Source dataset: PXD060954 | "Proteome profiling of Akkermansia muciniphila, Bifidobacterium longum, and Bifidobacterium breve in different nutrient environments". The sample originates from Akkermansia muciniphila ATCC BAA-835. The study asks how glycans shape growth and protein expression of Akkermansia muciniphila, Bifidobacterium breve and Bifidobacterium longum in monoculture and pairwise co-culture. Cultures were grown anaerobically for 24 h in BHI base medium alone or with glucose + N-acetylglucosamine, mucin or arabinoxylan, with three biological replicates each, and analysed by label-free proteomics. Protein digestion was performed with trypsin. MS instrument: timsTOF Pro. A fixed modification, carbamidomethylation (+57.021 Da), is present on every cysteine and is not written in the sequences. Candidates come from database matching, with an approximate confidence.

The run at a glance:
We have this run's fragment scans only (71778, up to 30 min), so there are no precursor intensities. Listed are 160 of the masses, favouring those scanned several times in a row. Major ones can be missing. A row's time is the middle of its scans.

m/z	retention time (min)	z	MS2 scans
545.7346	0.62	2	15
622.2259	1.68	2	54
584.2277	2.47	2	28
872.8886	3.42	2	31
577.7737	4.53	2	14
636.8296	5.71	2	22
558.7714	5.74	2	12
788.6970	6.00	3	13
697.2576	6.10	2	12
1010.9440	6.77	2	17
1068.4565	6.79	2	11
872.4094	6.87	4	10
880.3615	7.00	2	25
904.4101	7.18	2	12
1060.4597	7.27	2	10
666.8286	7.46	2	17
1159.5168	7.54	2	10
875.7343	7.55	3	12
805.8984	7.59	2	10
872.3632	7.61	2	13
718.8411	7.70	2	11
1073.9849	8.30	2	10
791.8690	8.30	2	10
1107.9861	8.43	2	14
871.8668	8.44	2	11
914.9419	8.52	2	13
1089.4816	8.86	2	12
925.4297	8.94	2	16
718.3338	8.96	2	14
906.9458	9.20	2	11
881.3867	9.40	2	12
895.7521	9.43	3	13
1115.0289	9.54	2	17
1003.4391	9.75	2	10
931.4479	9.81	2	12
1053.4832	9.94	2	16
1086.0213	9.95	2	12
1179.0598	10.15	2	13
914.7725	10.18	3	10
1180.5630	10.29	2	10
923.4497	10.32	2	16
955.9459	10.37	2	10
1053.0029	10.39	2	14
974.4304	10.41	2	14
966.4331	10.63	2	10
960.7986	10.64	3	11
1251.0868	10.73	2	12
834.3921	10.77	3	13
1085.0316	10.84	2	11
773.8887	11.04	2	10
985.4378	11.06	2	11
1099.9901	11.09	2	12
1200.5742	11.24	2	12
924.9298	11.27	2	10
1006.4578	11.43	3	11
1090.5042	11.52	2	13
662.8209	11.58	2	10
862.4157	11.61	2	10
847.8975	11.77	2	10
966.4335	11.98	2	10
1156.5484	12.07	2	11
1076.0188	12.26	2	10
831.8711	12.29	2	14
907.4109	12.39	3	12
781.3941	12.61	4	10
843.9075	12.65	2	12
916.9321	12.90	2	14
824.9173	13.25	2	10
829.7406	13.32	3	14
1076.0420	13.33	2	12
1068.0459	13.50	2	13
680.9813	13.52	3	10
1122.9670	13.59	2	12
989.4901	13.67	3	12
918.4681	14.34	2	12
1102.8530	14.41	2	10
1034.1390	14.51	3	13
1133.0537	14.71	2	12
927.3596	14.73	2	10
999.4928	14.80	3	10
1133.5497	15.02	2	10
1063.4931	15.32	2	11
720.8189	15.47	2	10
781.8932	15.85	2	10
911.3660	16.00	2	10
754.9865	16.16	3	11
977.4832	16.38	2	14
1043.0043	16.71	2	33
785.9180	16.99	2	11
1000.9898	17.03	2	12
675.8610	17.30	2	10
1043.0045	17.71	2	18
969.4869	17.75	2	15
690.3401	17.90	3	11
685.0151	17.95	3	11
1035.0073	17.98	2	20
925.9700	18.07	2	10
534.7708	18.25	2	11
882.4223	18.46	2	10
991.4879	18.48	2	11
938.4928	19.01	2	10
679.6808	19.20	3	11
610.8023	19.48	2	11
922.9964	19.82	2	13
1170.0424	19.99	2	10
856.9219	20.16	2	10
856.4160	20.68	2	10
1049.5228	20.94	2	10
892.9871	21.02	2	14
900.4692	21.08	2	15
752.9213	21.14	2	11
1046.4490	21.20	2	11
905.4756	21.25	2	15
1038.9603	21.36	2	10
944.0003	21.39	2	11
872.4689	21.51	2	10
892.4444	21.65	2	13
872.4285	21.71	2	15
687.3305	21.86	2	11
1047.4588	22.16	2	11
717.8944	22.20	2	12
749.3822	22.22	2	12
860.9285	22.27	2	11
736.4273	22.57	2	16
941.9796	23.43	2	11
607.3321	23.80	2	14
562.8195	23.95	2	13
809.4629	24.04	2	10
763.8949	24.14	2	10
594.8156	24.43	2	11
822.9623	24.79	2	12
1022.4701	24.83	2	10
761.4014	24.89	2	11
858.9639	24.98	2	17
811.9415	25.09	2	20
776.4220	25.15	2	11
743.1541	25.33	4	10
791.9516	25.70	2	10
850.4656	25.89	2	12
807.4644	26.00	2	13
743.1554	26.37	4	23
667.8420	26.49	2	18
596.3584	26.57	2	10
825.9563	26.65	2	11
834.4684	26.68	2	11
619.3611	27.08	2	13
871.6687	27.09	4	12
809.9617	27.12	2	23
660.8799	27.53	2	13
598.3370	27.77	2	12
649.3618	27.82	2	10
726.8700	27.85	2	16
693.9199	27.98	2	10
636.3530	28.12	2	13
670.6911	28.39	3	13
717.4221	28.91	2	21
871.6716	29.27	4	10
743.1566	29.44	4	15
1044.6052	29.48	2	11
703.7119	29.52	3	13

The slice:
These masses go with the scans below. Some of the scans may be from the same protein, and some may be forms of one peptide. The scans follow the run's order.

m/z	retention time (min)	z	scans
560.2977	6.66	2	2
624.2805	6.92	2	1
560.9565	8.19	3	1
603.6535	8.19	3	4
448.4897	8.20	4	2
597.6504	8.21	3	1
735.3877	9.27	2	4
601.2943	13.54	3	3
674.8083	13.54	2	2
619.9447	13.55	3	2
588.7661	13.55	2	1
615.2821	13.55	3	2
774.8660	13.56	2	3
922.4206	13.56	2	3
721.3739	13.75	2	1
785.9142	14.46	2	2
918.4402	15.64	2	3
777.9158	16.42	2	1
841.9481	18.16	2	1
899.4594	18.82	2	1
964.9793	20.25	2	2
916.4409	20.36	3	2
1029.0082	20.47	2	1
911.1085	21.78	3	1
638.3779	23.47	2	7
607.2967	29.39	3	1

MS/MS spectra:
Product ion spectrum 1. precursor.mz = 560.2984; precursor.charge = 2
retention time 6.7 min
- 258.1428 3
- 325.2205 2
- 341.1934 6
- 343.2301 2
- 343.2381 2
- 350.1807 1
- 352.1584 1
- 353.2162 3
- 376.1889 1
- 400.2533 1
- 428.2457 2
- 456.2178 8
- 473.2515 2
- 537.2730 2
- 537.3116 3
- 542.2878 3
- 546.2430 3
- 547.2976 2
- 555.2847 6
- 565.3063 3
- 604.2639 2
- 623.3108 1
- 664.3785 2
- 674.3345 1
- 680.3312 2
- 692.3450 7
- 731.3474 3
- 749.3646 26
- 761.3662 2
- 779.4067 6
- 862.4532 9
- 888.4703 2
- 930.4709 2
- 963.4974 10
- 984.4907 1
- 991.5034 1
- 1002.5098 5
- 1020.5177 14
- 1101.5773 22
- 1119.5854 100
Peak annotations:
341.1934	y3 +HGK
456.2178	y4 +D
555.2847	y5 +V
692.3450	y6 +H
749.3646	y7 +G
862.4532	y8 +I
963.4974	y9 +T
1020.5177	y10 +G
258.1428	b3 +VGT
428.2457	b5 +IG
565.3063	b6 +H
664.3785	b7 +V
779.4067	b8 +D
537.2730	y5-H2O
674.3345	y6-H2O
731.3474	y7-H2O
473.2515	y9-H2O^2
1002.5098	y10-H2O
353.2162	b4-H2O
547.2976	b6-H2O
400.2533	a5
537.3116	a6
1119.5854	parent
352.1584	HVD internal
First choice: VGTIGHVDHGK
Match confidence: confident, 99%

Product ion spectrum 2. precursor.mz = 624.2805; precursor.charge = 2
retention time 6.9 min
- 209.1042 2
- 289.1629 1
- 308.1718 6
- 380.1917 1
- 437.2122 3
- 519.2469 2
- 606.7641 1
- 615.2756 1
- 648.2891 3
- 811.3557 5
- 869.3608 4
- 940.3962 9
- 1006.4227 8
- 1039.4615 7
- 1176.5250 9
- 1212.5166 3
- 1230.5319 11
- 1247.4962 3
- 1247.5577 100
Peak annotations:
289.1629	y2 +NR
519.2469	y4 +TE
648.2891	y5 +E
811.3557	y6 +Y
940.3962	y7 +E
1039.4615	y8 +V
1176.5250	y9 +H
209.1042	b2 +AH
308.1718	b3 +V
437.2122	b4 +E
615.2756	parent-H2O^2
1247.5577	parent
First choice: AHVEYETENR
Match confidence: probable, 90%

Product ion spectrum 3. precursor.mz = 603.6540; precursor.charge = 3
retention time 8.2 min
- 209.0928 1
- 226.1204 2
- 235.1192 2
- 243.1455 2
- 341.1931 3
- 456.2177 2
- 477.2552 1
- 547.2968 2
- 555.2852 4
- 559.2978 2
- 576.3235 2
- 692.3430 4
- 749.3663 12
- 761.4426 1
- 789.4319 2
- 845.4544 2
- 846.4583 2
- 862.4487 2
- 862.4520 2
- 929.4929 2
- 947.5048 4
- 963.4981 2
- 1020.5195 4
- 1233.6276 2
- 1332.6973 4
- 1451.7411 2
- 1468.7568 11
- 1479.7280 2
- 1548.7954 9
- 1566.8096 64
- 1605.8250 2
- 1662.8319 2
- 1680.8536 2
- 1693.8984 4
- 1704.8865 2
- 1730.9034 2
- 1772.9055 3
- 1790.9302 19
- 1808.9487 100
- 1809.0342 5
Relative to scan 1, this peptide measures about 689.36 Da heavier. Shared peaks include that scan's y3, y4, y5, y6, y7, y8, y9 and y10. Moved by the same mass: that scan's b3 to 947.5048 (b9 here), b8 to 1468.7568 (b14 here).
Peak annotations:
341.1931	y3 +HGK
456.2177	y4 +D
555.2852	y5 +V
692.3430	y6 +H
749.3663	y7 +G
862.4520	y8 +I
963.4981	y9 +T
1020.5195	y10 +G
1233.6276	y12 +NV
1332.6973	y13 +V
1566.8096	y15 +PH
243.1455	b2 +NK
477.2552	b4 +PH
576.3235	b5 +V
789.4319	b7 +NV
846.4583	b8 +G
947.5048	b9 +T
1468.7568	b14
1605.8250	b15 +H
1662.8319	b16 +G
1548.7954	y15-H2O
226.1204	b2-NH3
559.2978	b5-NH3
929.4929	b9-H2O
1451.7411	b14-NH3
761.4426	a7
1808.9487	parent
235.1192	PH internal
547.2968	PHVNV internal
First choice: NKPHVNVGTIGHVDHGK
Match confidence: confident, 99%

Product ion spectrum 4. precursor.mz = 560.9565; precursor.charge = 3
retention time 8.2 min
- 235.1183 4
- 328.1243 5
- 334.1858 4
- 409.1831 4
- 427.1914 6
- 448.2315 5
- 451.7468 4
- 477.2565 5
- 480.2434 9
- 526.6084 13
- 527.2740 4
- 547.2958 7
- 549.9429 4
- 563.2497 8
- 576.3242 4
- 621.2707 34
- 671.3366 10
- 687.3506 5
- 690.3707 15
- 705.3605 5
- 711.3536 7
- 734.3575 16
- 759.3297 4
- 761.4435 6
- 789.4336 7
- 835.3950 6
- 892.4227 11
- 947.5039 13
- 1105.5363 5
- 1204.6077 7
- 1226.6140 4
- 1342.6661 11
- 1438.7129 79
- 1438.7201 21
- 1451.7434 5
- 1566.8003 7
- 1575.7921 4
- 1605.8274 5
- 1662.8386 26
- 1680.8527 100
Relative to scan 3, the neutral mass is about 128.09 Da lighter. Shared peaks include that scan's b4, b5, b7, b9 and b15. Moved by the same mass: that scan's y4 to 328.1243 (y3 here), y5 to 427.1914 (y4 here), y7 to 621.2707 (y6 here), y8 to 734.3575 (y7 here), y9 to 835.3950 (y8 here).
Peak annotations:
328.1243	y3 +DHG
427.1914	y4 +V
621.2707	y6 +GH
734.3575	y7 +I
835.3950	y8 +T
892.4227	y9 +G
1105.5363	y11 +NV
1204.6077	y12 +V
671.3366	y13^2 +H
1438.7201	y14 +P
480.2434	y14^3
1566.8003	y15 +K
477.2565	b4
576.3242	b5 +V
690.3707	b6 +N
789.4336	b7 +V
947.5039	b9 +GT
1605.8274	b15
409.1831	y4-H2O
711.3536	y14-NH3^2
1451.7434	b14-NH3
761.4435	a7
1680.8527	parent
334.1858	PHV internal
448.2315	PHVN internal
547.2958	PHVNV internal
First choice: NKPHVNVGTIGHVDHG
Match confidence: confident, 99%

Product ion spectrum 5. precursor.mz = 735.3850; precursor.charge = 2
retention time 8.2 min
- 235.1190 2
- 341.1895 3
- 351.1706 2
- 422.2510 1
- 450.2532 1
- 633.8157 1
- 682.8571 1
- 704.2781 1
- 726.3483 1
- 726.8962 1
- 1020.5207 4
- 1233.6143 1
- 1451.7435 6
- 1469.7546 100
Compared with scan 3, this peptide measures about 339.18 Da lighter. Recurring here: that scan's y3, y10 and y12. Shifted by that mass: scan 3's b7 to 450.2532 (b4 here).
Peak annotations:
341.1895	y3 +HGK
1020.5207	y10
1233.6143	y12 +NV
351.1706	b3 +HVN
450.2532	b4 +V
633.8157	b12^2
1469.7546	parent
First choice: HVNVGTIGHVDHGK
Match confidence: probable, 85%

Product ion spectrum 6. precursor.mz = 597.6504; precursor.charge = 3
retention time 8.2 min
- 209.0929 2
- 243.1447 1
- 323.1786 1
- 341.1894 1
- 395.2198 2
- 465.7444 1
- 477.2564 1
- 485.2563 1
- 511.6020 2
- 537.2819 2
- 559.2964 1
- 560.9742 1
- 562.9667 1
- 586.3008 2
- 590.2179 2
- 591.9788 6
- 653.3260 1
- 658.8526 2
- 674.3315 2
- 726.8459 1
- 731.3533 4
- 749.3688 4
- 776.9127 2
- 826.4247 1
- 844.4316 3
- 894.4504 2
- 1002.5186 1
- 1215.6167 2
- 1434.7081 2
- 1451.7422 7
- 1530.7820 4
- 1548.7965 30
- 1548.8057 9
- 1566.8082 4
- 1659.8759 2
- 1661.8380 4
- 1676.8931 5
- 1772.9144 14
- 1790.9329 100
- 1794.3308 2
Compared with scan 3, the neutral mass is about 18.01 Da lighter. The peaks in common include that scan's b2, b4 and y3. Moved by the same mass: that scan's y5 to 537.2819, y6 to 674.3315, y7 to 731.3533, y8 to 844.4316, y10 to 1002.5186.
Peak annotations:
341.1894	y3 +HGK
537.2819	y5 +VD(-h2o)
674.3315	y6 +H
731.3533	y7 +G
844.4316	y8 +I
1002.5186	y10 +GT
1215.6167	y12 +NV
1451.7422	y14 +HV
1548.8057	y15 +P
1676.8931	y16 +K
243.1447	b2 +NK
477.2564	b4 +PH
395.2198	b7^2 +VNV
323.1786	y3-H2O
826.4247	y8-H2O
1434.7081	y14-NH3
1530.7820	y15-H2O
1659.8759	y16-NH3
559.2964	b5-NH3
465.7444	b9-NH3^2
591.9788	parent-NH3^3
1790.9329	parent
First choice: NKPHVNVGTIGHVD(-h2o)HGK
Match confidence: probable, 85%

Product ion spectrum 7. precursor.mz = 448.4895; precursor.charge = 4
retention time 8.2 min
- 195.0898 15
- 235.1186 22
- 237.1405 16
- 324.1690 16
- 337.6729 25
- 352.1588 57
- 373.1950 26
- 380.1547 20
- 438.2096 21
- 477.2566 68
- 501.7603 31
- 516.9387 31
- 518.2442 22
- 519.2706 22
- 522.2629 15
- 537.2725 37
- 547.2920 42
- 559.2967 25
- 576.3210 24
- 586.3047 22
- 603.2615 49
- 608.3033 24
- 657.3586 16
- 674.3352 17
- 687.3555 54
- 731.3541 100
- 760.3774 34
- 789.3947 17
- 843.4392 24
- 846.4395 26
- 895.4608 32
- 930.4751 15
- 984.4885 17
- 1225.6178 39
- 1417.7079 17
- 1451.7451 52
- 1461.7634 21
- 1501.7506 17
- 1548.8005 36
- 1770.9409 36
Same neutral mass as scan 6, in a different charge state and at about the same time. The peaks in common include scan 6's b4, y5, y6, y7, y14 and y15.
Peak annotations:
438.2096	y4
537.2725	y5 +V
674.3352	y6 +H
337.6729	y6^2
731.3541	y7 +G
501.7603	y10^2 +GTI
608.3033	y12^2 +NV
1451.7451	y14 +HV
1548.8005	y15 +P
516.9387	y15^3
477.2566	b4
576.3210	b5 +V
324.1690	y3-NH3
519.2706	y5-H2O
984.4885	y10-H2O
559.2967	b5-NH3
930.4751	b9-NH3
235.1186	PH internal
First choice: NKPHVNVGTIGHVD(-h2o)HGK
Match confidence: probable, 85%

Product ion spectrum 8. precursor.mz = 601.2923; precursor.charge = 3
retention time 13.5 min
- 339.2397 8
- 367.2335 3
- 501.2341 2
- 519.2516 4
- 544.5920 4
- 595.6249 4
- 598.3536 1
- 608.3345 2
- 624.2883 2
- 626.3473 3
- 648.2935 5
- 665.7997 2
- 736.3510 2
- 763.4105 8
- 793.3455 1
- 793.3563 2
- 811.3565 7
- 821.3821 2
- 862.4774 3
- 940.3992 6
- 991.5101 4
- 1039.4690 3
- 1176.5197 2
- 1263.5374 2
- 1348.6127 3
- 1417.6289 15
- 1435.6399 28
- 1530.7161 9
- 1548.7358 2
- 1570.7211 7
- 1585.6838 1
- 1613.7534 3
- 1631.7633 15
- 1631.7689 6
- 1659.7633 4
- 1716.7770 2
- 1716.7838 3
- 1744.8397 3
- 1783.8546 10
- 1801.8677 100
Peak annotations:
519.2516	y4
648.2935	y5 +E
811.3565	y6 +Y
940.3992	y7 +E
1039.4690	y8 +V
1176.5197	y9 +H
624.2883	y10^2 +A
1348.6127	y11 +T
1435.6399	y12 +S
1548.7358	y13 +I
1631.7633	y14 +T(-h2o)
544.5920	y14^3
1744.8397	y15 +I
367.2335	b4
626.3473	b7 +STA
763.4105	b8 +H
862.4774	b9 +V
991.5101	b10 +E
793.3455	y6-H2O
665.7997	y11-H2O^2
1417.6289	y12-H2O
1530.7161	y13-H2O
1613.7534	y14-H2O
608.3345	b7-H2O
339.2397	a4
598.3536	a7
595.6249	parent-NH3^3
1801.8677	parent
First choice: GIT(-h2o)ISTAHVEYETENR
Match confidence: unlikely, 35%
Next best: GITIST(-h2o)AHVEYETENR [unlikely, 30%]; GITIS(-h2o)TAHVEYETENR [unlikely, 20%]

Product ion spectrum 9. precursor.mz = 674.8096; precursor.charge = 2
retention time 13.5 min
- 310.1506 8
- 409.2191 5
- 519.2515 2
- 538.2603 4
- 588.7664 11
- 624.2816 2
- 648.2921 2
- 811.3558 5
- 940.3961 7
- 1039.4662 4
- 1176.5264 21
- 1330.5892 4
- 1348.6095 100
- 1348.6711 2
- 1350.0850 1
Relative to scan 2, this peptide measures about 101.06 Da heavier. The peaks in common include scan 2's y4, y5, y6, y7, y8 and y9. Moved by the same mass: scan 2's b3 to 409.2191 (b4 here), b4 to 538.2603 (b5 here).
Peak annotations:
519.2515	y4
648.2921	y5 +E
811.3558	y6 +Y
940.3961	y7 +E
1039.4662	y8 +V
1176.5264	y9 +H
588.7664	y9^2
624.2816	y10^2 +A
310.1506	b3 +TAH
409.2191	b4 +V
538.2603	b5 +E
1348.6095	parent
First choice: TAHVEYETENR
Match confidence: confident, 99%

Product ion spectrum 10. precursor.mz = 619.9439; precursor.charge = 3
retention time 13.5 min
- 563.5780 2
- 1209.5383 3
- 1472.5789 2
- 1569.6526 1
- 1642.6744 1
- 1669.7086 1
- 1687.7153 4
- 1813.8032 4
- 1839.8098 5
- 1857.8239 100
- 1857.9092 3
Peak annotations: no ion series assigned
First choice: unidentified

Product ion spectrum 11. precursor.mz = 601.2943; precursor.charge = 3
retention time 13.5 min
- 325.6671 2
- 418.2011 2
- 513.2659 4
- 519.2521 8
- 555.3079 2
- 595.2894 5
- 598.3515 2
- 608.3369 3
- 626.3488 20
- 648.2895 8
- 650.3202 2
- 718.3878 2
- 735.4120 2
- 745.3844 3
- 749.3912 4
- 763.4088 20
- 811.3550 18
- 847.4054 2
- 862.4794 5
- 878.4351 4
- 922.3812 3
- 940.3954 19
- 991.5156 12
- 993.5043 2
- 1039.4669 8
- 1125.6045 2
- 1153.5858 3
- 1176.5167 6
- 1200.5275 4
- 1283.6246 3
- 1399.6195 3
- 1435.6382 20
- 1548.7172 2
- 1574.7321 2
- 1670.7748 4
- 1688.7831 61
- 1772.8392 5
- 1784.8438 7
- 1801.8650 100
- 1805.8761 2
Compared with scan 9, the neutral mass is about 453.26 Da heavier. The peaks in common include that scan's y4, y5, y6, y7, y8 and y9. Moved by the same mass: that scan's b3 to 763.4088 (b8 here), b4 to 862.4794 (b9 here), b5 to 991.5156 (b10 here).
Peak annotations:
418.2011	y3 +ENR
519.2521	y4 +T
648.2895	y5 +E
811.3550	y6 +Y
940.3954	y7 +E
1039.4669	y8 +V
1176.5167	y9 +H
1435.6382	y12 +STA
1548.7172	y13 +I
555.3079	b6
626.3488	b7 +A
763.4088	b8 +H
862.4794	b9 +V
991.5156	b10 +E
1283.6246	b12 +YE
922.3812	y7-H2O
608.3369	b7-H2O
745.3844	b8-H2O
598.3515	a7
735.4120	a8
595.2894	parent-H2O^3
1801.8650	parent
First choice: GIT(-h2o)ISTAHVEYETENR
Match confidence: likely, 75%
Next best: GITIST(-h2o)AHVEYETENR [unlikely, 5%]; GITIS(-h2o)TAHVEYETENR [unlikely, 5%]

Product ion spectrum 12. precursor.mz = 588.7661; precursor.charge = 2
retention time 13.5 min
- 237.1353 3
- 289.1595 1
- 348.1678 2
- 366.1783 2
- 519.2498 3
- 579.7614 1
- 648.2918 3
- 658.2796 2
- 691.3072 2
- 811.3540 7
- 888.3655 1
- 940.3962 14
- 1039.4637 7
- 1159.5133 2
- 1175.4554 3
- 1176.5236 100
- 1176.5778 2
Relative to scan 2, the neutral mass is about 71.03 Da lighter. Recurring here: that scan's y2, y4, y5, y6, y7 and y8. Moved by the same mass: that scan's b3 to 237.1353 (b2 here), b4 to 366.1783 (b3 here).
Peak annotations:
289.1595	y2 +NR
519.2498	y4 +TE
648.2918	y5 +E
811.3540	y6 +Y
940.3962	y7 +E
1039.4637	y8 +V
237.1353	b2 +HV
366.1783	b3 +E
658.2796	b5 +YE
888.3655	b7 +TE
348.1678	b3-H2O
579.7614	parent-H2O^2
1176.5236	parent
First choice: HVEYETENR
Match confidence: confident, 99%

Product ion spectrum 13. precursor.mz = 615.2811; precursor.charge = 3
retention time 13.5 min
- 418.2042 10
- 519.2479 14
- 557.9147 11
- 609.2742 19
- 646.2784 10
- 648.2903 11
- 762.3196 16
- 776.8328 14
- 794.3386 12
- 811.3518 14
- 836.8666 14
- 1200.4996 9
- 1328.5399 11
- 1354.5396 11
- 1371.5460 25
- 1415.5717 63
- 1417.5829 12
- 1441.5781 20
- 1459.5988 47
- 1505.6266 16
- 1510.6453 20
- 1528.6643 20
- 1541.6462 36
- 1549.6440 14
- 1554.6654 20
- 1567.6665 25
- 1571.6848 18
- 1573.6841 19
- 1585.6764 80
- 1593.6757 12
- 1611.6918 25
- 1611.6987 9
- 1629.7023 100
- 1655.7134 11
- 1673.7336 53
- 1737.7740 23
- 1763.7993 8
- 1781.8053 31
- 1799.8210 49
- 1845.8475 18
Peak annotations:
418.2042	y3 +ENR
519.2479	y4 +T
648.2903	y5 +E
811.3518	y6 +Y
1200.4996	y9 +HVE(al)
1459.5988	y12 +STA
1673.7336	y14 +TI
794.3386	y6-NH3
1354.5396	y11-H2O
1441.5781	y12-H2O
1554.6654	y13-H2O
1655.7134	y14-H2O
609.2742	parent-H2O^3
First choice: GITISTAHVEYETENR, carrying an aluminium ion in place of three protons (+23.958 Da) at an undetermined site
Match confidence: possible, 40%

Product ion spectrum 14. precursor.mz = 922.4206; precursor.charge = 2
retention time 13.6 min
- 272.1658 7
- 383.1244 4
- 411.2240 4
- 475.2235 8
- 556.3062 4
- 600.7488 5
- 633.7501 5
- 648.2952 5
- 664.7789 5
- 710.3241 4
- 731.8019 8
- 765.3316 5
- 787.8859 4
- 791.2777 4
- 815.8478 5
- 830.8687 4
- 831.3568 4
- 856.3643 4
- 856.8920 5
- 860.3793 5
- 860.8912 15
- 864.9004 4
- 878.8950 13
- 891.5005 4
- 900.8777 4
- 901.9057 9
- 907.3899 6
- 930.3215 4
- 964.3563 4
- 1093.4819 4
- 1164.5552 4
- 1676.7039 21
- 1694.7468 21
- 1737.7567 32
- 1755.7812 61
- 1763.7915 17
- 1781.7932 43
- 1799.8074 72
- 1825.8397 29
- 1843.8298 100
Peak annotations:
648.2952	y5
964.3563	y7 +E(al)Y
600.7488	y9^2 +HV
272.1658	b3 +GIT
1843.8298	parent
First choice: GITISTAHVEYETENR with an aluminium ion in place of three protons (+23.958 Da) (unlocalised)
Match confidence: unlikely, 30%

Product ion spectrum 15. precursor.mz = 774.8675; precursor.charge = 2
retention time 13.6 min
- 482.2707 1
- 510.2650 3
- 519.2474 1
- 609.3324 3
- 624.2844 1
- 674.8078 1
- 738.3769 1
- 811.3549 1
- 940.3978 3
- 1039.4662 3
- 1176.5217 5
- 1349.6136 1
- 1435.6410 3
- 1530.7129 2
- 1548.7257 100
Against scan 9, this peptide measures about 200.12 Da heavier. Shared peaks include scan 9's y4, y6, y7, y8, y9 and y10^2. Shifted by that mass: that scan's b3 to 510.2650 (b5 here), b4 to 609.3324 (b6 here), b5 to 738.3769 (b7 here).
Peak annotations:
519.2474	y4
811.3549	y6 +YE
940.3978	y7 +E
1039.4662	y8 +V
1176.5217	y9 +H
624.2844	y10^2 +A
674.8078	y11^2 +T
1435.6410	y12 +S
510.2650	b5
609.3324	b6 +V
738.3769	b7 +E
482.2707	a5
1548.7257	parent
First choice: ISTAHVEYETENR
Match confidence: confident, 99%

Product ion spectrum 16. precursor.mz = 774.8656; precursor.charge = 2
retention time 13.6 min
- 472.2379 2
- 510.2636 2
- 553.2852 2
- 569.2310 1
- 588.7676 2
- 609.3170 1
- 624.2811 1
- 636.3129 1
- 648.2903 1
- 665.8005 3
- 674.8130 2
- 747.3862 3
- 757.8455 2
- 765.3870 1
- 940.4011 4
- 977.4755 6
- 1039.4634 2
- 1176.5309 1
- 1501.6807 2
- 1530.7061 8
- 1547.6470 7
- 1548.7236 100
The same precursor as scan 15 and at about the same time. Shared peaks include that scan's b5, y7, y8, y9, y10^2 and y11^2.
Peak annotations:
648.2903	y5
940.4011	y7 +EY
1039.4634	y8 +V
1176.5309	y9 +H
588.7676	y9^2
624.2811	y10^2 +A
674.8130	y11^2 +T
510.2636	b5
665.8005	y11-H2O^2
1548.7236	parent
First choice: ISTAHVEYETENR
Match confidence: probable, 90%

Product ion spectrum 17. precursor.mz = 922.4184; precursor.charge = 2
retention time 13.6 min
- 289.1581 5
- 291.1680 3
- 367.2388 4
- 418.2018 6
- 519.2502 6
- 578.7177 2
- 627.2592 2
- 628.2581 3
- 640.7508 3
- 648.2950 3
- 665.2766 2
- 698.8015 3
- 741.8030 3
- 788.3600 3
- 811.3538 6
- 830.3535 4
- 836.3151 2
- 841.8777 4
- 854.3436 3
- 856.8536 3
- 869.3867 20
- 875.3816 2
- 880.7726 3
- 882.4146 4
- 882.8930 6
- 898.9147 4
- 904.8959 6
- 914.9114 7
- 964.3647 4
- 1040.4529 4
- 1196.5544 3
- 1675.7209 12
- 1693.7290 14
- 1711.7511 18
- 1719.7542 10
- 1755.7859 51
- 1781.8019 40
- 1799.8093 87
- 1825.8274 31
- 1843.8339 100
Peak annotations:
289.1581	y2 +NR
418.2018	y3 +E
519.2502	y4 +T
648.2950	y5 +E
811.3538	y6 +Y
964.3647	y7 +E(al)
1196.5544	b11
627.2592	y10-H2O^2
367.2388	b4-H2O
1843.8339	parent
First choice: GITISTAHVEYETENR and an aluminium ion in place of three protons (+23.958 Da), position not fixed by the fragments
Match confidence: possible, 40%

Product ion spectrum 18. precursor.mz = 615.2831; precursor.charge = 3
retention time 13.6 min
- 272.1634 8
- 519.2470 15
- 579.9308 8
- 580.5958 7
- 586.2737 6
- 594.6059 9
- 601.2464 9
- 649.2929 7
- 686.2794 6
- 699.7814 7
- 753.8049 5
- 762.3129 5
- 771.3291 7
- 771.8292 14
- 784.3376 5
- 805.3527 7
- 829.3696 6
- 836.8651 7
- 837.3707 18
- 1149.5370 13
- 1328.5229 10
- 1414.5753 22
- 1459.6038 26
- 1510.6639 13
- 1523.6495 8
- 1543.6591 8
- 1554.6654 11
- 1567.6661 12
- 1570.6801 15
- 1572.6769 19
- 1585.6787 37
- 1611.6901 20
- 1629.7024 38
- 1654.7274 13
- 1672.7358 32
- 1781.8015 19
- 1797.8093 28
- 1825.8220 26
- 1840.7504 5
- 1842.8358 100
Peak annotations:
519.2470	y4
1459.6038	y12
1572.6769	y13 +I
837.3707	y14^2 +T
272.1634	b3 +GIT
1554.6654	y13-H2O
First choice: GITISTAHVEYETENR plus an aluminium ion in place of three protons (+23.958 Da), site not determined
Match confidence: possible, 40%

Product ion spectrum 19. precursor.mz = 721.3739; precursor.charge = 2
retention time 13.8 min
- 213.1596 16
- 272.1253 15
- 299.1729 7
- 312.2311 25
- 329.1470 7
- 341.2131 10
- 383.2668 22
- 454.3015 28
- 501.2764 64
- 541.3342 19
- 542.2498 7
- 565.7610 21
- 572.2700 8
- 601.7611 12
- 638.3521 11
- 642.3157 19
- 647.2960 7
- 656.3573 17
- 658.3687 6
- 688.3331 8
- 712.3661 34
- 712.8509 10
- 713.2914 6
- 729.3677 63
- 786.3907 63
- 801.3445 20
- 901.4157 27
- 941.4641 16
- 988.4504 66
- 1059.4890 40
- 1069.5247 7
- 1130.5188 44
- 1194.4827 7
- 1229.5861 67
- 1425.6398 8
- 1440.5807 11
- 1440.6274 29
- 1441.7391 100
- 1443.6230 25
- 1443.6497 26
Peak annotations:
501.2764	y4
729.3677	y6 +PM
786.3907	y7 +G
901.4157	y8 +D
988.4504	y9 +S
1059.4890	y10 +A
1130.5188	y11 +A
565.7610	y11^2
1229.5861	y12 +V
213.1596	b2 +LV
312.2311	b3 +V
383.2668	b4 +A
454.3015	b5 +A
541.3342	b6 +S
656.3573	b7 +D
941.4641	b10 +GPM
638.3521	b7-H2O
712.3661	parent-H2O^2
712.8509	parent-NH3^2
1441.7391	parent
First choice: LVVAASDGPMPQTR
Match confidence: confident, 99%

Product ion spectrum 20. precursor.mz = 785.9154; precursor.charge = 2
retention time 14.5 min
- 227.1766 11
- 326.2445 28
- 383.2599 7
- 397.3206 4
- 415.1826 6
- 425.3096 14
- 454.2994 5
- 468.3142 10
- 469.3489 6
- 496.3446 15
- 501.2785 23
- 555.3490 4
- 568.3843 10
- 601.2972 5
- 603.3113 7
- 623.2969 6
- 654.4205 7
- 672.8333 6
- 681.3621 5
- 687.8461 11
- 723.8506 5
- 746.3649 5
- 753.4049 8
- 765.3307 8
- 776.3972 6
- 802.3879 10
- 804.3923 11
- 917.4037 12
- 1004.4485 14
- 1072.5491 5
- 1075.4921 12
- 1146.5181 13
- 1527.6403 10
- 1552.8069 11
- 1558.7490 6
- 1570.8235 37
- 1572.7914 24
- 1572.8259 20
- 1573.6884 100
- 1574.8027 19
Peak annotations:
501.2785	y4
802.3879	y7 +GPM(ox)
917.4037	y8 +D
1004.4485	y9 +S
1075.4921	y10 +A
1146.5181	y11 +A
623.2969	y12^2 +V
672.8333	y13^2 +V
227.1766	b2 +IL
326.2445	b3 +V
425.3096	b4 +V
496.3446	b5 +A
654.4205	b7 +AS
397.3206	a4
1570.8235	parent
First choice: ILVVAASDGPM(ox)PQTR
Match confidence: probable, 95%

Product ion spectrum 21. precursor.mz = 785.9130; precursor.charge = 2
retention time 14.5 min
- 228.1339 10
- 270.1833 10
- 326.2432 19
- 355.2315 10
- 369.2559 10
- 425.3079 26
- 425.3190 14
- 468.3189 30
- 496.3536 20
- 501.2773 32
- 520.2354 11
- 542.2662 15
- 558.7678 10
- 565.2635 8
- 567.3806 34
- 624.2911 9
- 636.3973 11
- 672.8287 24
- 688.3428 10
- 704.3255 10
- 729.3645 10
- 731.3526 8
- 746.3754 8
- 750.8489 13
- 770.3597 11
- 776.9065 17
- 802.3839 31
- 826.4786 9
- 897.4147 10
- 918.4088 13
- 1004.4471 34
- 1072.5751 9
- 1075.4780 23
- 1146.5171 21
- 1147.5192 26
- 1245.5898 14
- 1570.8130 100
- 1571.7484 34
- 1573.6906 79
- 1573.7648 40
Same precursor as scan 20 and at about the same time. The peaks in common include scan 20's b4, b5, y4, y7, y9, y10, y11 and y13^2.
Peak annotations:
501.2773	y4
802.3839	y7 +GPM(ox)
1004.4471	y9 +SD
1075.4780	y10 +A
1146.5171	y11 +A
1245.5898	y12 +V
672.8287	y13^2 +V
729.3645	y14^2 +L
326.2432	b3 +ILV
425.3079	b4 +V
496.3536	b5 +A
567.3806	b6 +A
826.4786	b9 +SDG
636.3973	b7-H2O
776.9065	parent-H2O^2
1570.8130	parent
1147.5192	y11 M+1
First choice: ILVVAASDGPM(ox)PQTR
Match confidence: probable, 95%

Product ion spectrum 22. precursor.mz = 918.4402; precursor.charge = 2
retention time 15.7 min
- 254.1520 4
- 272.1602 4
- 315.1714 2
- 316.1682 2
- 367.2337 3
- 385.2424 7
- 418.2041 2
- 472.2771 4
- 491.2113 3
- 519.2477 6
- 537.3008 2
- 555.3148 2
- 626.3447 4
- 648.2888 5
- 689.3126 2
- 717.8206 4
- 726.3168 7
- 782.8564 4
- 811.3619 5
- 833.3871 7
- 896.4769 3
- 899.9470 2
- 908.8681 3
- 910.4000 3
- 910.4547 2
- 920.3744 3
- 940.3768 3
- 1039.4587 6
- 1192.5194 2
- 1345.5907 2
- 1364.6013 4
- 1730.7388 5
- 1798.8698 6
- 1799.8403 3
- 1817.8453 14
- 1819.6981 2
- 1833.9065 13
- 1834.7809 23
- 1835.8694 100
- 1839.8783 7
Against scan 15, this peptide measures about 287.15 Da heavier. Shared peaks include that scan's y4, y6 and y8. Shifted by that mass: scan 15's b6 to 896.4769 (b9 here).
Peak annotations:
418.2041	y3 +ENR
519.2477	y4 +T
648.2888	y5 +E
811.3619	y6 +Y
1039.4587	y8 +VE
1192.5194	y9 +H(ox)
1364.6013	y11 +TA
726.3168	y12^2 +S
782.8564	y13^2 +I
833.3871	y14^2 +T
272.1602	b3 +GIT
385.2424	b4 +I
472.2771	b5 +S
896.4769	b9
717.8206	y12-NH3^2
254.1520	b3-H2O
367.2337	b4-H2O
555.3148	b6-H2O
626.3447	b7-H2O
1835.8694	parent
First choice: GITISTAH(ox)VEYETENR
Match confidence: probable, 90%

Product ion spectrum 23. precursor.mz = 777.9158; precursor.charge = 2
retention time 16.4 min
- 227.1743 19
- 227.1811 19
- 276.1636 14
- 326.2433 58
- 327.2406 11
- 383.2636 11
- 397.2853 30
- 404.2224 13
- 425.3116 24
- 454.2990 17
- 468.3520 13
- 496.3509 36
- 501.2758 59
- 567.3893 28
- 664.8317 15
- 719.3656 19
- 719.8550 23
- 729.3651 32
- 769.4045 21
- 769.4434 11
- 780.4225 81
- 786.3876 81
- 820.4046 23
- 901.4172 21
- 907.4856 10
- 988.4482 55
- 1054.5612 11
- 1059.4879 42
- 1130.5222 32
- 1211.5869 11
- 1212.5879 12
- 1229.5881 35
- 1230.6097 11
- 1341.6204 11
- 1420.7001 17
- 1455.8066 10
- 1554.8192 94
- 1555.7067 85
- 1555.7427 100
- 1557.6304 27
Compared with scan 21, this peptide measures about 15.99 Da lighter. The peaks in common include scan 21's b3, b4, b5, b6 and y4. Shifted by that mass: that scan's y7 to 786.3876, y9 to 988.4482, y10 to 1059.4879, y11 to 1130.5222, y12 to 1229.5881.
Peak annotations:
276.1636	y2 +TR
404.2224	y3 +Q
501.2758	y4 +P
729.3651	y6 +PM
786.3876	y7 +G
901.4172	y8 +D
988.4482	y9 +S
1059.4879	y10 +A
1130.5222	y11 +A
1229.5881	y12 +V
664.8317	y13^2 +V
227.1743	b2 +IL
326.2433	b3 +V
425.3116	b4 +V
496.3509	b5 +A
567.3893	b6 +A
769.4434	b8 +SD
1054.5612	b11 +GPM
1211.5869	y12-H2O
468.3520	a5
769.4045	parent-NH3^2
1554.8192	parent
383.2636	LVVA internal
1212.5879	y12-H2O M+1
First choice: ILVVAASDGPMPQTR
Match confidence: confident, 99%

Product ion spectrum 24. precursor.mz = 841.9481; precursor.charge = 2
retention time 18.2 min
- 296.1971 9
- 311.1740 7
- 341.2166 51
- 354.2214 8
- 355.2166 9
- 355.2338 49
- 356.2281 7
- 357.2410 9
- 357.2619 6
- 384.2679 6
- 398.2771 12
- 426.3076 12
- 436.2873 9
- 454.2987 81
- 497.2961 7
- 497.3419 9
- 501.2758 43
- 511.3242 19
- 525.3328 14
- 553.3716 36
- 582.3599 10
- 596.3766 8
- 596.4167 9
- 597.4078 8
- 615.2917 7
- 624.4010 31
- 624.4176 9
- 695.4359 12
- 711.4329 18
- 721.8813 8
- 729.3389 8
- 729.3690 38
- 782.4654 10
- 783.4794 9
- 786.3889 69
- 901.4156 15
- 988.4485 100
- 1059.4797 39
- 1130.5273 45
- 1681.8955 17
Against scan 23, this peptide measures about 128.06 Da heavier. The peaks in common include that scan's y4, y6, y7, y8, y9, y10 and y11. Moved by the same mass: that scan's b2 to 355.2338 (b4 here), b3 to 454.2987 (b5 here), b4 to 553.3716 (b6 here), b5 to 624.4010 (b7 here).
Peak annotations:
501.2758	y4
729.3690	y6 +PM
786.3889	y7 +G
901.4156	y8 +D
988.4485	y9 +S
1059.4797	y10 +A
1130.5273	y11 +A
615.2917	y12^2 +V
355.2338	b4
454.2987	b5 +V
553.3716	b6 +V
624.4010	b7 +A
695.4359	b8 +A
782.4654	b9 +S
436.2873	b5-H2O
426.3076	a5
341.2166	VVAA internal
First choice: GAILVVAASDGPMPQTR
Match confidence: confident, 99%

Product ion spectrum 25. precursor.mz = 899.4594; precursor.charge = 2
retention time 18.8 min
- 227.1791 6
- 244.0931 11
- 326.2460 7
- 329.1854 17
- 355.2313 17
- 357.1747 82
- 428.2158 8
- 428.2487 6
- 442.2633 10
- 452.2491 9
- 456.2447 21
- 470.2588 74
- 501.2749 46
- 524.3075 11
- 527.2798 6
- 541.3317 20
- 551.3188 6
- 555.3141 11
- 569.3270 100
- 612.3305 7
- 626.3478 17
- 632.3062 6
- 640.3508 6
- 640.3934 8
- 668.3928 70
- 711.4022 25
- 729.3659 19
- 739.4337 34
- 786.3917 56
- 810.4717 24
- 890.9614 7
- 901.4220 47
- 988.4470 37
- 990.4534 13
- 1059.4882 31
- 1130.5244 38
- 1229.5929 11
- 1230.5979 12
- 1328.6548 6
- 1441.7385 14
Against scan 24, the neutral mass is about 115.02 Da heavier. Shared peaks include scan 24's y4, y6, y7, y8, y9, y10 and y11. Moved by the same mass: that scan's b4 to 470.2588 (b5 here), b5 to 569.3270 (b6 here), b6 to 668.3928 (b7 here), b7 to 739.4337 (b8 here), b8 to 810.4717 (b9 here).
Peak annotations:
501.2749	y4
632.3062	y5 +M
729.3659	y6 +P
786.3917	y7 +G
901.4220	y8 +D
988.4470	y9 +S
1059.4882	y10 +A
1130.5244	y11 +A
1229.5929	y12 +V
1328.6548	y13 +V
1441.7385	y14 +L
244.0931	b3 +DGA
357.1747	b4 +I
470.2588	b5 +L
569.3270	b6 +V
668.3928	b7 +V
739.4337	b8 +A
810.4717	b9 +A
452.2491	b5-H2O
551.3188	b6-H2O
442.2633	a5
541.3317	a6
890.9614	parent-NH3^2
355.2313	GAIL internal
1230.5979	y12 M+1
First choice: DGAILVVAASDGPMPQTR
Match confidence: confident, 99%

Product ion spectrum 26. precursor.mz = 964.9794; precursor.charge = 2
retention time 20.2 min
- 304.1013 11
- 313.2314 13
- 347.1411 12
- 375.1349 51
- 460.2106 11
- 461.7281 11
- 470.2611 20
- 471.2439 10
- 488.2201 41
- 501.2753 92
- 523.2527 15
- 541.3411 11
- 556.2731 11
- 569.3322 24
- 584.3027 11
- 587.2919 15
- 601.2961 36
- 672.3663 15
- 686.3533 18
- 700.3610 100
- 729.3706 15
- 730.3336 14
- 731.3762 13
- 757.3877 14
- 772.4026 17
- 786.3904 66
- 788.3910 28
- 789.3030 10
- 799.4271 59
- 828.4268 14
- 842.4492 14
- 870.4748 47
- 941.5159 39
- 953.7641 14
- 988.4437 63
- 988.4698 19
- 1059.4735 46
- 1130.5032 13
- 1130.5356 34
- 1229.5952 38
Compared with scan 25, this peptide measures about 131.04 Da heavier. Shared peaks include that scan's y4, y6, y7, y9, y10, y11 and y12. Moved by the same mass: that scan's b3 to 375.1349 (b4 here), b4 to 488.2201 (b5 here), b5 to 601.2961 (b6 here), b6 to 700.3610 (b7 here), b7 to 799.4271 (b8 here).
Peak annotations:
501.2753	y4
729.3706	y6 +PM
786.3904	y7 +G
988.4437	y9 +SD
1059.4735	y10 +A
1130.5356	y11 +A
1229.5952	y12 +V
304.1013	b3 +MDG
375.1349	b4 +A
488.2201	b5 +I
601.2961	b6 +L
700.3610	b7 +V
799.4271	b8 +V
870.4748	b9 +A
941.5159	b10 +A
347.1411	a4
First choice: MDGAILVVAASDGPMPQTR
Match confidence: confident, 99%

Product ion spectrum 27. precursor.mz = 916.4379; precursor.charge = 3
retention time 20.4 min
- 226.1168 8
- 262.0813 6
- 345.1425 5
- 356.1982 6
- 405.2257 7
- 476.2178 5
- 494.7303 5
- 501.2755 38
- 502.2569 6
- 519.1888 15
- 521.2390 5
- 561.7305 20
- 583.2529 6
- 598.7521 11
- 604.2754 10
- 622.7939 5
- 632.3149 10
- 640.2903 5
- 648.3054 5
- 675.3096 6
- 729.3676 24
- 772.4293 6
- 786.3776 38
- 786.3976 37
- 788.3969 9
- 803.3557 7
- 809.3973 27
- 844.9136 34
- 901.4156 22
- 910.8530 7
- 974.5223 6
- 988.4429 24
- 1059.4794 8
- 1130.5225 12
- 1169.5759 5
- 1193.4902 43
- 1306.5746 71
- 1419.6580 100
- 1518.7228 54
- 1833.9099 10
Compared with scan 26, the neutral mass is about 818.35 Da heavier. The peaks in common include that scan's y4, y6, y7, y9, y10 and y11. Shifted by that mass: that scan's b4 to 1193.4902 (b12 here), b5 to 1306.5746 (b13 here), b6 to 1419.6580 (b14 here), b7 to 1518.7228 (b15 here).
Peak annotations:
501.2755	y4
632.3149	y5 +M
729.3676	y6 +P
786.3976	y7 +G
901.4156	y8 +D
988.4429	y9 +S
494.7303	y9^2
1059.4794	y10 +A
1130.5225	y11 +A
262.0813	b2 +NM(ox)
476.2178	b4 +IT
604.2754	b6 +GA
675.3096	b7 +A
803.3557	b8 +Q
1193.4902	b12
1306.5746	b13 +I
1419.6580	b14 +L
1518.7228	b15 +V
521.2390	y10-H2O^2
226.1168	PQ internal
First choice: NM(ox)ITGAAQM(ox)DGAILVVAASDGPMPQTR
Match confidence: confident, 99%

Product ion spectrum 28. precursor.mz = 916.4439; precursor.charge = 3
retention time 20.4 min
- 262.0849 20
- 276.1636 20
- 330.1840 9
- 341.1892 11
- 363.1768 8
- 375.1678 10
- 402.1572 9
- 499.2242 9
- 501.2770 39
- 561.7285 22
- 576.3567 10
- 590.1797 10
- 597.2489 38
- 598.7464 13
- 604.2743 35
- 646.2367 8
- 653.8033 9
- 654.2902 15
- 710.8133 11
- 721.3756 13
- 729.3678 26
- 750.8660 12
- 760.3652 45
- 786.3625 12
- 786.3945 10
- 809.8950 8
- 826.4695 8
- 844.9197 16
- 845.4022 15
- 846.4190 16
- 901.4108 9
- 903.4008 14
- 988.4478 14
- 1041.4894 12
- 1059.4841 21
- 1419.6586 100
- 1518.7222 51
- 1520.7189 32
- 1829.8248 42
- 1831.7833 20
The same precursor as scan 27 and at about the same time. Recurring here: that scan's b14, b15, y4, y6, y7, y8, y9 and y10.
Peak annotations:
276.1636	y2 +TR
501.2770	y4 +PQ
729.3678	y6 +PM
786.3945	y7 +G
901.4108	y8 +D
988.4478	y9 +S
1059.4841	y10 +A
721.3756	y14^2
262.0849	b2 +NM(ox)
375.1678	b3 +I
604.2743	b6 +TGA
1419.6586	b14
1518.7222	b15 +V
First choice: NM(ox)ITGAAQM(ox)DGAILVVAASDGPMPQTR
Match confidence: confident, 99%

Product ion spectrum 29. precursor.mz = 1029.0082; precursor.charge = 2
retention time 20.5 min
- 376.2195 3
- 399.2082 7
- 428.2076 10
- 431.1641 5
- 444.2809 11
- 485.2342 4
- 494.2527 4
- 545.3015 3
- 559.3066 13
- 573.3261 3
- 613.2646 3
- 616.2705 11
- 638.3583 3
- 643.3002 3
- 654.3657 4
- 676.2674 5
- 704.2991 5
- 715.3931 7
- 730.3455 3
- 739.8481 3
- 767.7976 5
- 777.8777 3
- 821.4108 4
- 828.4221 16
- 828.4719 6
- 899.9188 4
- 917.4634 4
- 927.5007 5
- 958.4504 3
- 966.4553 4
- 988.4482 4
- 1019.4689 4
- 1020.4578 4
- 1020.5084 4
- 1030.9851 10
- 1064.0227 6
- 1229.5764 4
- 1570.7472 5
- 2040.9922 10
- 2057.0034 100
Peak annotations:
988.4482	y9
1229.5764	y12 +VAA
616.2705	b6
828.4221	b8 +LV
927.5007	b9 +V
1020.5084	parent-NH3^2
2057.0034	parent
First choice: QMDGAILVVAASDGPMPQTR
Match confidence: possible, 40%

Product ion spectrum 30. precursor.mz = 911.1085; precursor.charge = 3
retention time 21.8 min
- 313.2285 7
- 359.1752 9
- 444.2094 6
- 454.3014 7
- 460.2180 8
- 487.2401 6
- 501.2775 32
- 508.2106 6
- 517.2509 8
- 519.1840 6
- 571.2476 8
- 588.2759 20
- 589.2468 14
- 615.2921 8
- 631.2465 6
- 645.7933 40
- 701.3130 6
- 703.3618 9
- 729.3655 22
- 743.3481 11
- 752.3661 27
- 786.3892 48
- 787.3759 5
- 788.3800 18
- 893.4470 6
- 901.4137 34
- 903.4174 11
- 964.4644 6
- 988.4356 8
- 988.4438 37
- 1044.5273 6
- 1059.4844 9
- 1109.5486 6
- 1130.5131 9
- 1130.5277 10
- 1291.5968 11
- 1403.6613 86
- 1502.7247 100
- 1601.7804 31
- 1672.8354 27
Against scan 27, this peptide measures about 15.99 Da lighter. Shared peaks include scan 27's y4, y6, y7, y8, y9, y10 and y11. Shifted by that mass: scan 27's b4 to 460.2180, b6 to 588.2759, b8 to 787.3759, b14 to 1403.6613, b15 to 1502.7247.
Peak annotations:
501.2775	y4
729.3655	y6 +PM
786.3892	y7 +G
901.4137	y8 +D
988.4438	y9 +S
1059.4844	y10 +A
1130.5277	y11 +A
615.2921	y12^2 +V
359.1752	b3 +NMI
460.2180	b4 +T
517.2509	b5 +G
588.2759	b6 +A
787.3759	b8 +AQ
1403.6613	b14
1502.7247	b15 +V
1601.7804	b16 +V
1672.8354	b17 +A
964.4644	y19-NH3^2
571.2476	b6-NH3
First choice: NMITGAAQM(ox)DGAILVVAASDGPMPQTR
Match confidence: confident, 99%

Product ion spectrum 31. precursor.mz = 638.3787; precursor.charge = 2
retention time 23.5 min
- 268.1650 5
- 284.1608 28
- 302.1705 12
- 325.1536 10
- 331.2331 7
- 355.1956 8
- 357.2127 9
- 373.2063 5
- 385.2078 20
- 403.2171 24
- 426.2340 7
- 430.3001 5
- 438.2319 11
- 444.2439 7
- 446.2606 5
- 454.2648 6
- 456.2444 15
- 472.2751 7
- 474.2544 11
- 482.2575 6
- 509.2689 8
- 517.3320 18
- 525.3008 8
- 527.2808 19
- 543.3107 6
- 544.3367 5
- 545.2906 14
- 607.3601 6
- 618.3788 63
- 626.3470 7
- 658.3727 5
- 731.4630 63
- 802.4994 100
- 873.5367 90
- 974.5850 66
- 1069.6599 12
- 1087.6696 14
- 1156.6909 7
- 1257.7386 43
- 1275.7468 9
Peak annotations:
331.2331	y3 +LAK
430.3001	y4 +V
517.3320	y5 +S
618.3788	y6 +T
731.4630	y7 +I
802.4994	y8 +A
873.5367	y9 +A
974.5850	y10 +T
1087.6696	y11 +L
544.3367	y11^2
302.1705	b3 +TSL
403.2171	b4 +T
474.2544	b5 +A
545.2906	b6 +A
658.3727	b7 +I
1069.6599	y11-H2O
1156.6909	y12-H2O
284.1608	b3-H2O
385.2078	b4-H2O
456.2444	b5-H2O
527.2808	b6-H2O
446.2606	a5
1275.7468	parent
357.2127	LTAA internal
373.2063	SLTA internal
First choice: TSLTAAITSVLAK
Match confidence: confident, 99%

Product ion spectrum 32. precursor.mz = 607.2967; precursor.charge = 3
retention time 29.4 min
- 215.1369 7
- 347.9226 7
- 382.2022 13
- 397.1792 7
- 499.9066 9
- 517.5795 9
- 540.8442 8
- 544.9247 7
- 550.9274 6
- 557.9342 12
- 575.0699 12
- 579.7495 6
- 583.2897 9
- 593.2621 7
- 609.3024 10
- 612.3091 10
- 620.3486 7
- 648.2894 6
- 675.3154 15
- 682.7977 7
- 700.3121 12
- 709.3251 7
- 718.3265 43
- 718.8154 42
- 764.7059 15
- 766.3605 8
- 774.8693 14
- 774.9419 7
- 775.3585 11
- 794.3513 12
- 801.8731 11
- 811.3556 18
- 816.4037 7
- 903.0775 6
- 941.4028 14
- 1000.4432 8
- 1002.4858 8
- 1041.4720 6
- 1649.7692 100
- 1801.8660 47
Relative to scan 22, this peptide measures about 16.00 Da lighter. Recurring here: scan 22's y5 and y6. Moved by the same mass, divided by the ion's charge: that scan's y12^2 to 718.3265, y13^2 to 774.8693.
Peak annotations:
648.2894	y5
811.3556	y6 +Y
718.3265	y12^2
774.8693	y13^2 +I
1649.7692	y14 +T
766.3605	b14^2
397.1792	y6-H2O^2
709.3251	y12-H2O^2
382.2022	b8-H2O^2
First choice: GITISTAHVEYETENR
Match confidence: probable, 90%

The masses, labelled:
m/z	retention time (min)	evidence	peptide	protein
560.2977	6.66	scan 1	VGTIGHVDHGK	tuf
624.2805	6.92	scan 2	AHVEYETENR	tuf
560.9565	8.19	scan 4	NKPHVNVGTIGHVDHG	tuf
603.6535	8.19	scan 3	NKPHVNVGTIGHVDHGK	tuf
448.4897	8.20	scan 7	NKPHVNVGTIGHVD(-h2o)HGK	tuf
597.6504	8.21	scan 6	NKPHVNVGTIGHVD(-h2o)HGK	tuf
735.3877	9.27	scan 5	HVNVGTIGHVDHGK	tuf
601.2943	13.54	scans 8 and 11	GIT(-h2o)ISTAHVEYETENR (site uncertain)	tuf
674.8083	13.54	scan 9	TAHVEYETENR	tuf
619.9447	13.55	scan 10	unlabelled	-
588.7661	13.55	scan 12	HVEYETENR	tuf
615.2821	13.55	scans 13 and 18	GITISTAHVEYETENR, carrying an aluminium ion in place of three protons (+23.958 Da) at an undetermined site (only a guess)	tuf, if the peptide is right
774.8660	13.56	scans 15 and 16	ISTAHVEYETENR	tuf
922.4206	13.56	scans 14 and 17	GITISTAHVEYETENR plus an aluminium ion in place of three protons (+23.958 Da), site not determined (only a guess)	tuf, if the peptide is right
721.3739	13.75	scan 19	LVVAASDGPMPQTR	tuf
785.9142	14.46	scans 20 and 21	ILVVAASDGPM(ox)PQTR	tuf
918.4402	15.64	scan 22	GITISTAH(ox)VEYETENR	tuf
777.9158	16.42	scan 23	ILVVAASDGPMPQTR	tuf
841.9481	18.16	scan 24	GAILVVAASDGPMPQTR	tuf
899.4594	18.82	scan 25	DGAILVVAASDGPMPQTR	tuf
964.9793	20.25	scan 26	MDGAILVVAASDGPMPQTR	tuf
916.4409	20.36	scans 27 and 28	NM(ox)ITGAAQM(ox)DGAILVVAASDGPMPQTR	tuf
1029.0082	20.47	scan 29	QMDGAILVVAASDGPMPQTR (only a guess)	tuf, if the peptide is right
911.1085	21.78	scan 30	NMITGAAQM(ox)DGAILVVAASDGPMPQTR	tuf
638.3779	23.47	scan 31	TSLTAAITSVLAK	tuf
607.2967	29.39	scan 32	GITISTAHVEYETENR	tuf

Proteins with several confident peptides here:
- Scans 1, 2, 3, 4, 5, 6, 7, 8, 9, 11, 12, 15, 16, 19, 20, 21, 22, 23, 24, 25, 26, 27, 28, 30, 31 and 32: 16 peptides of Elongation factor Tu (tuf, B2UQY9). These scans cover residues 9-38, 60-75 and 91-117 of its 394 residues. Scans 13, 14, 17, 18 and 29 may belong here too.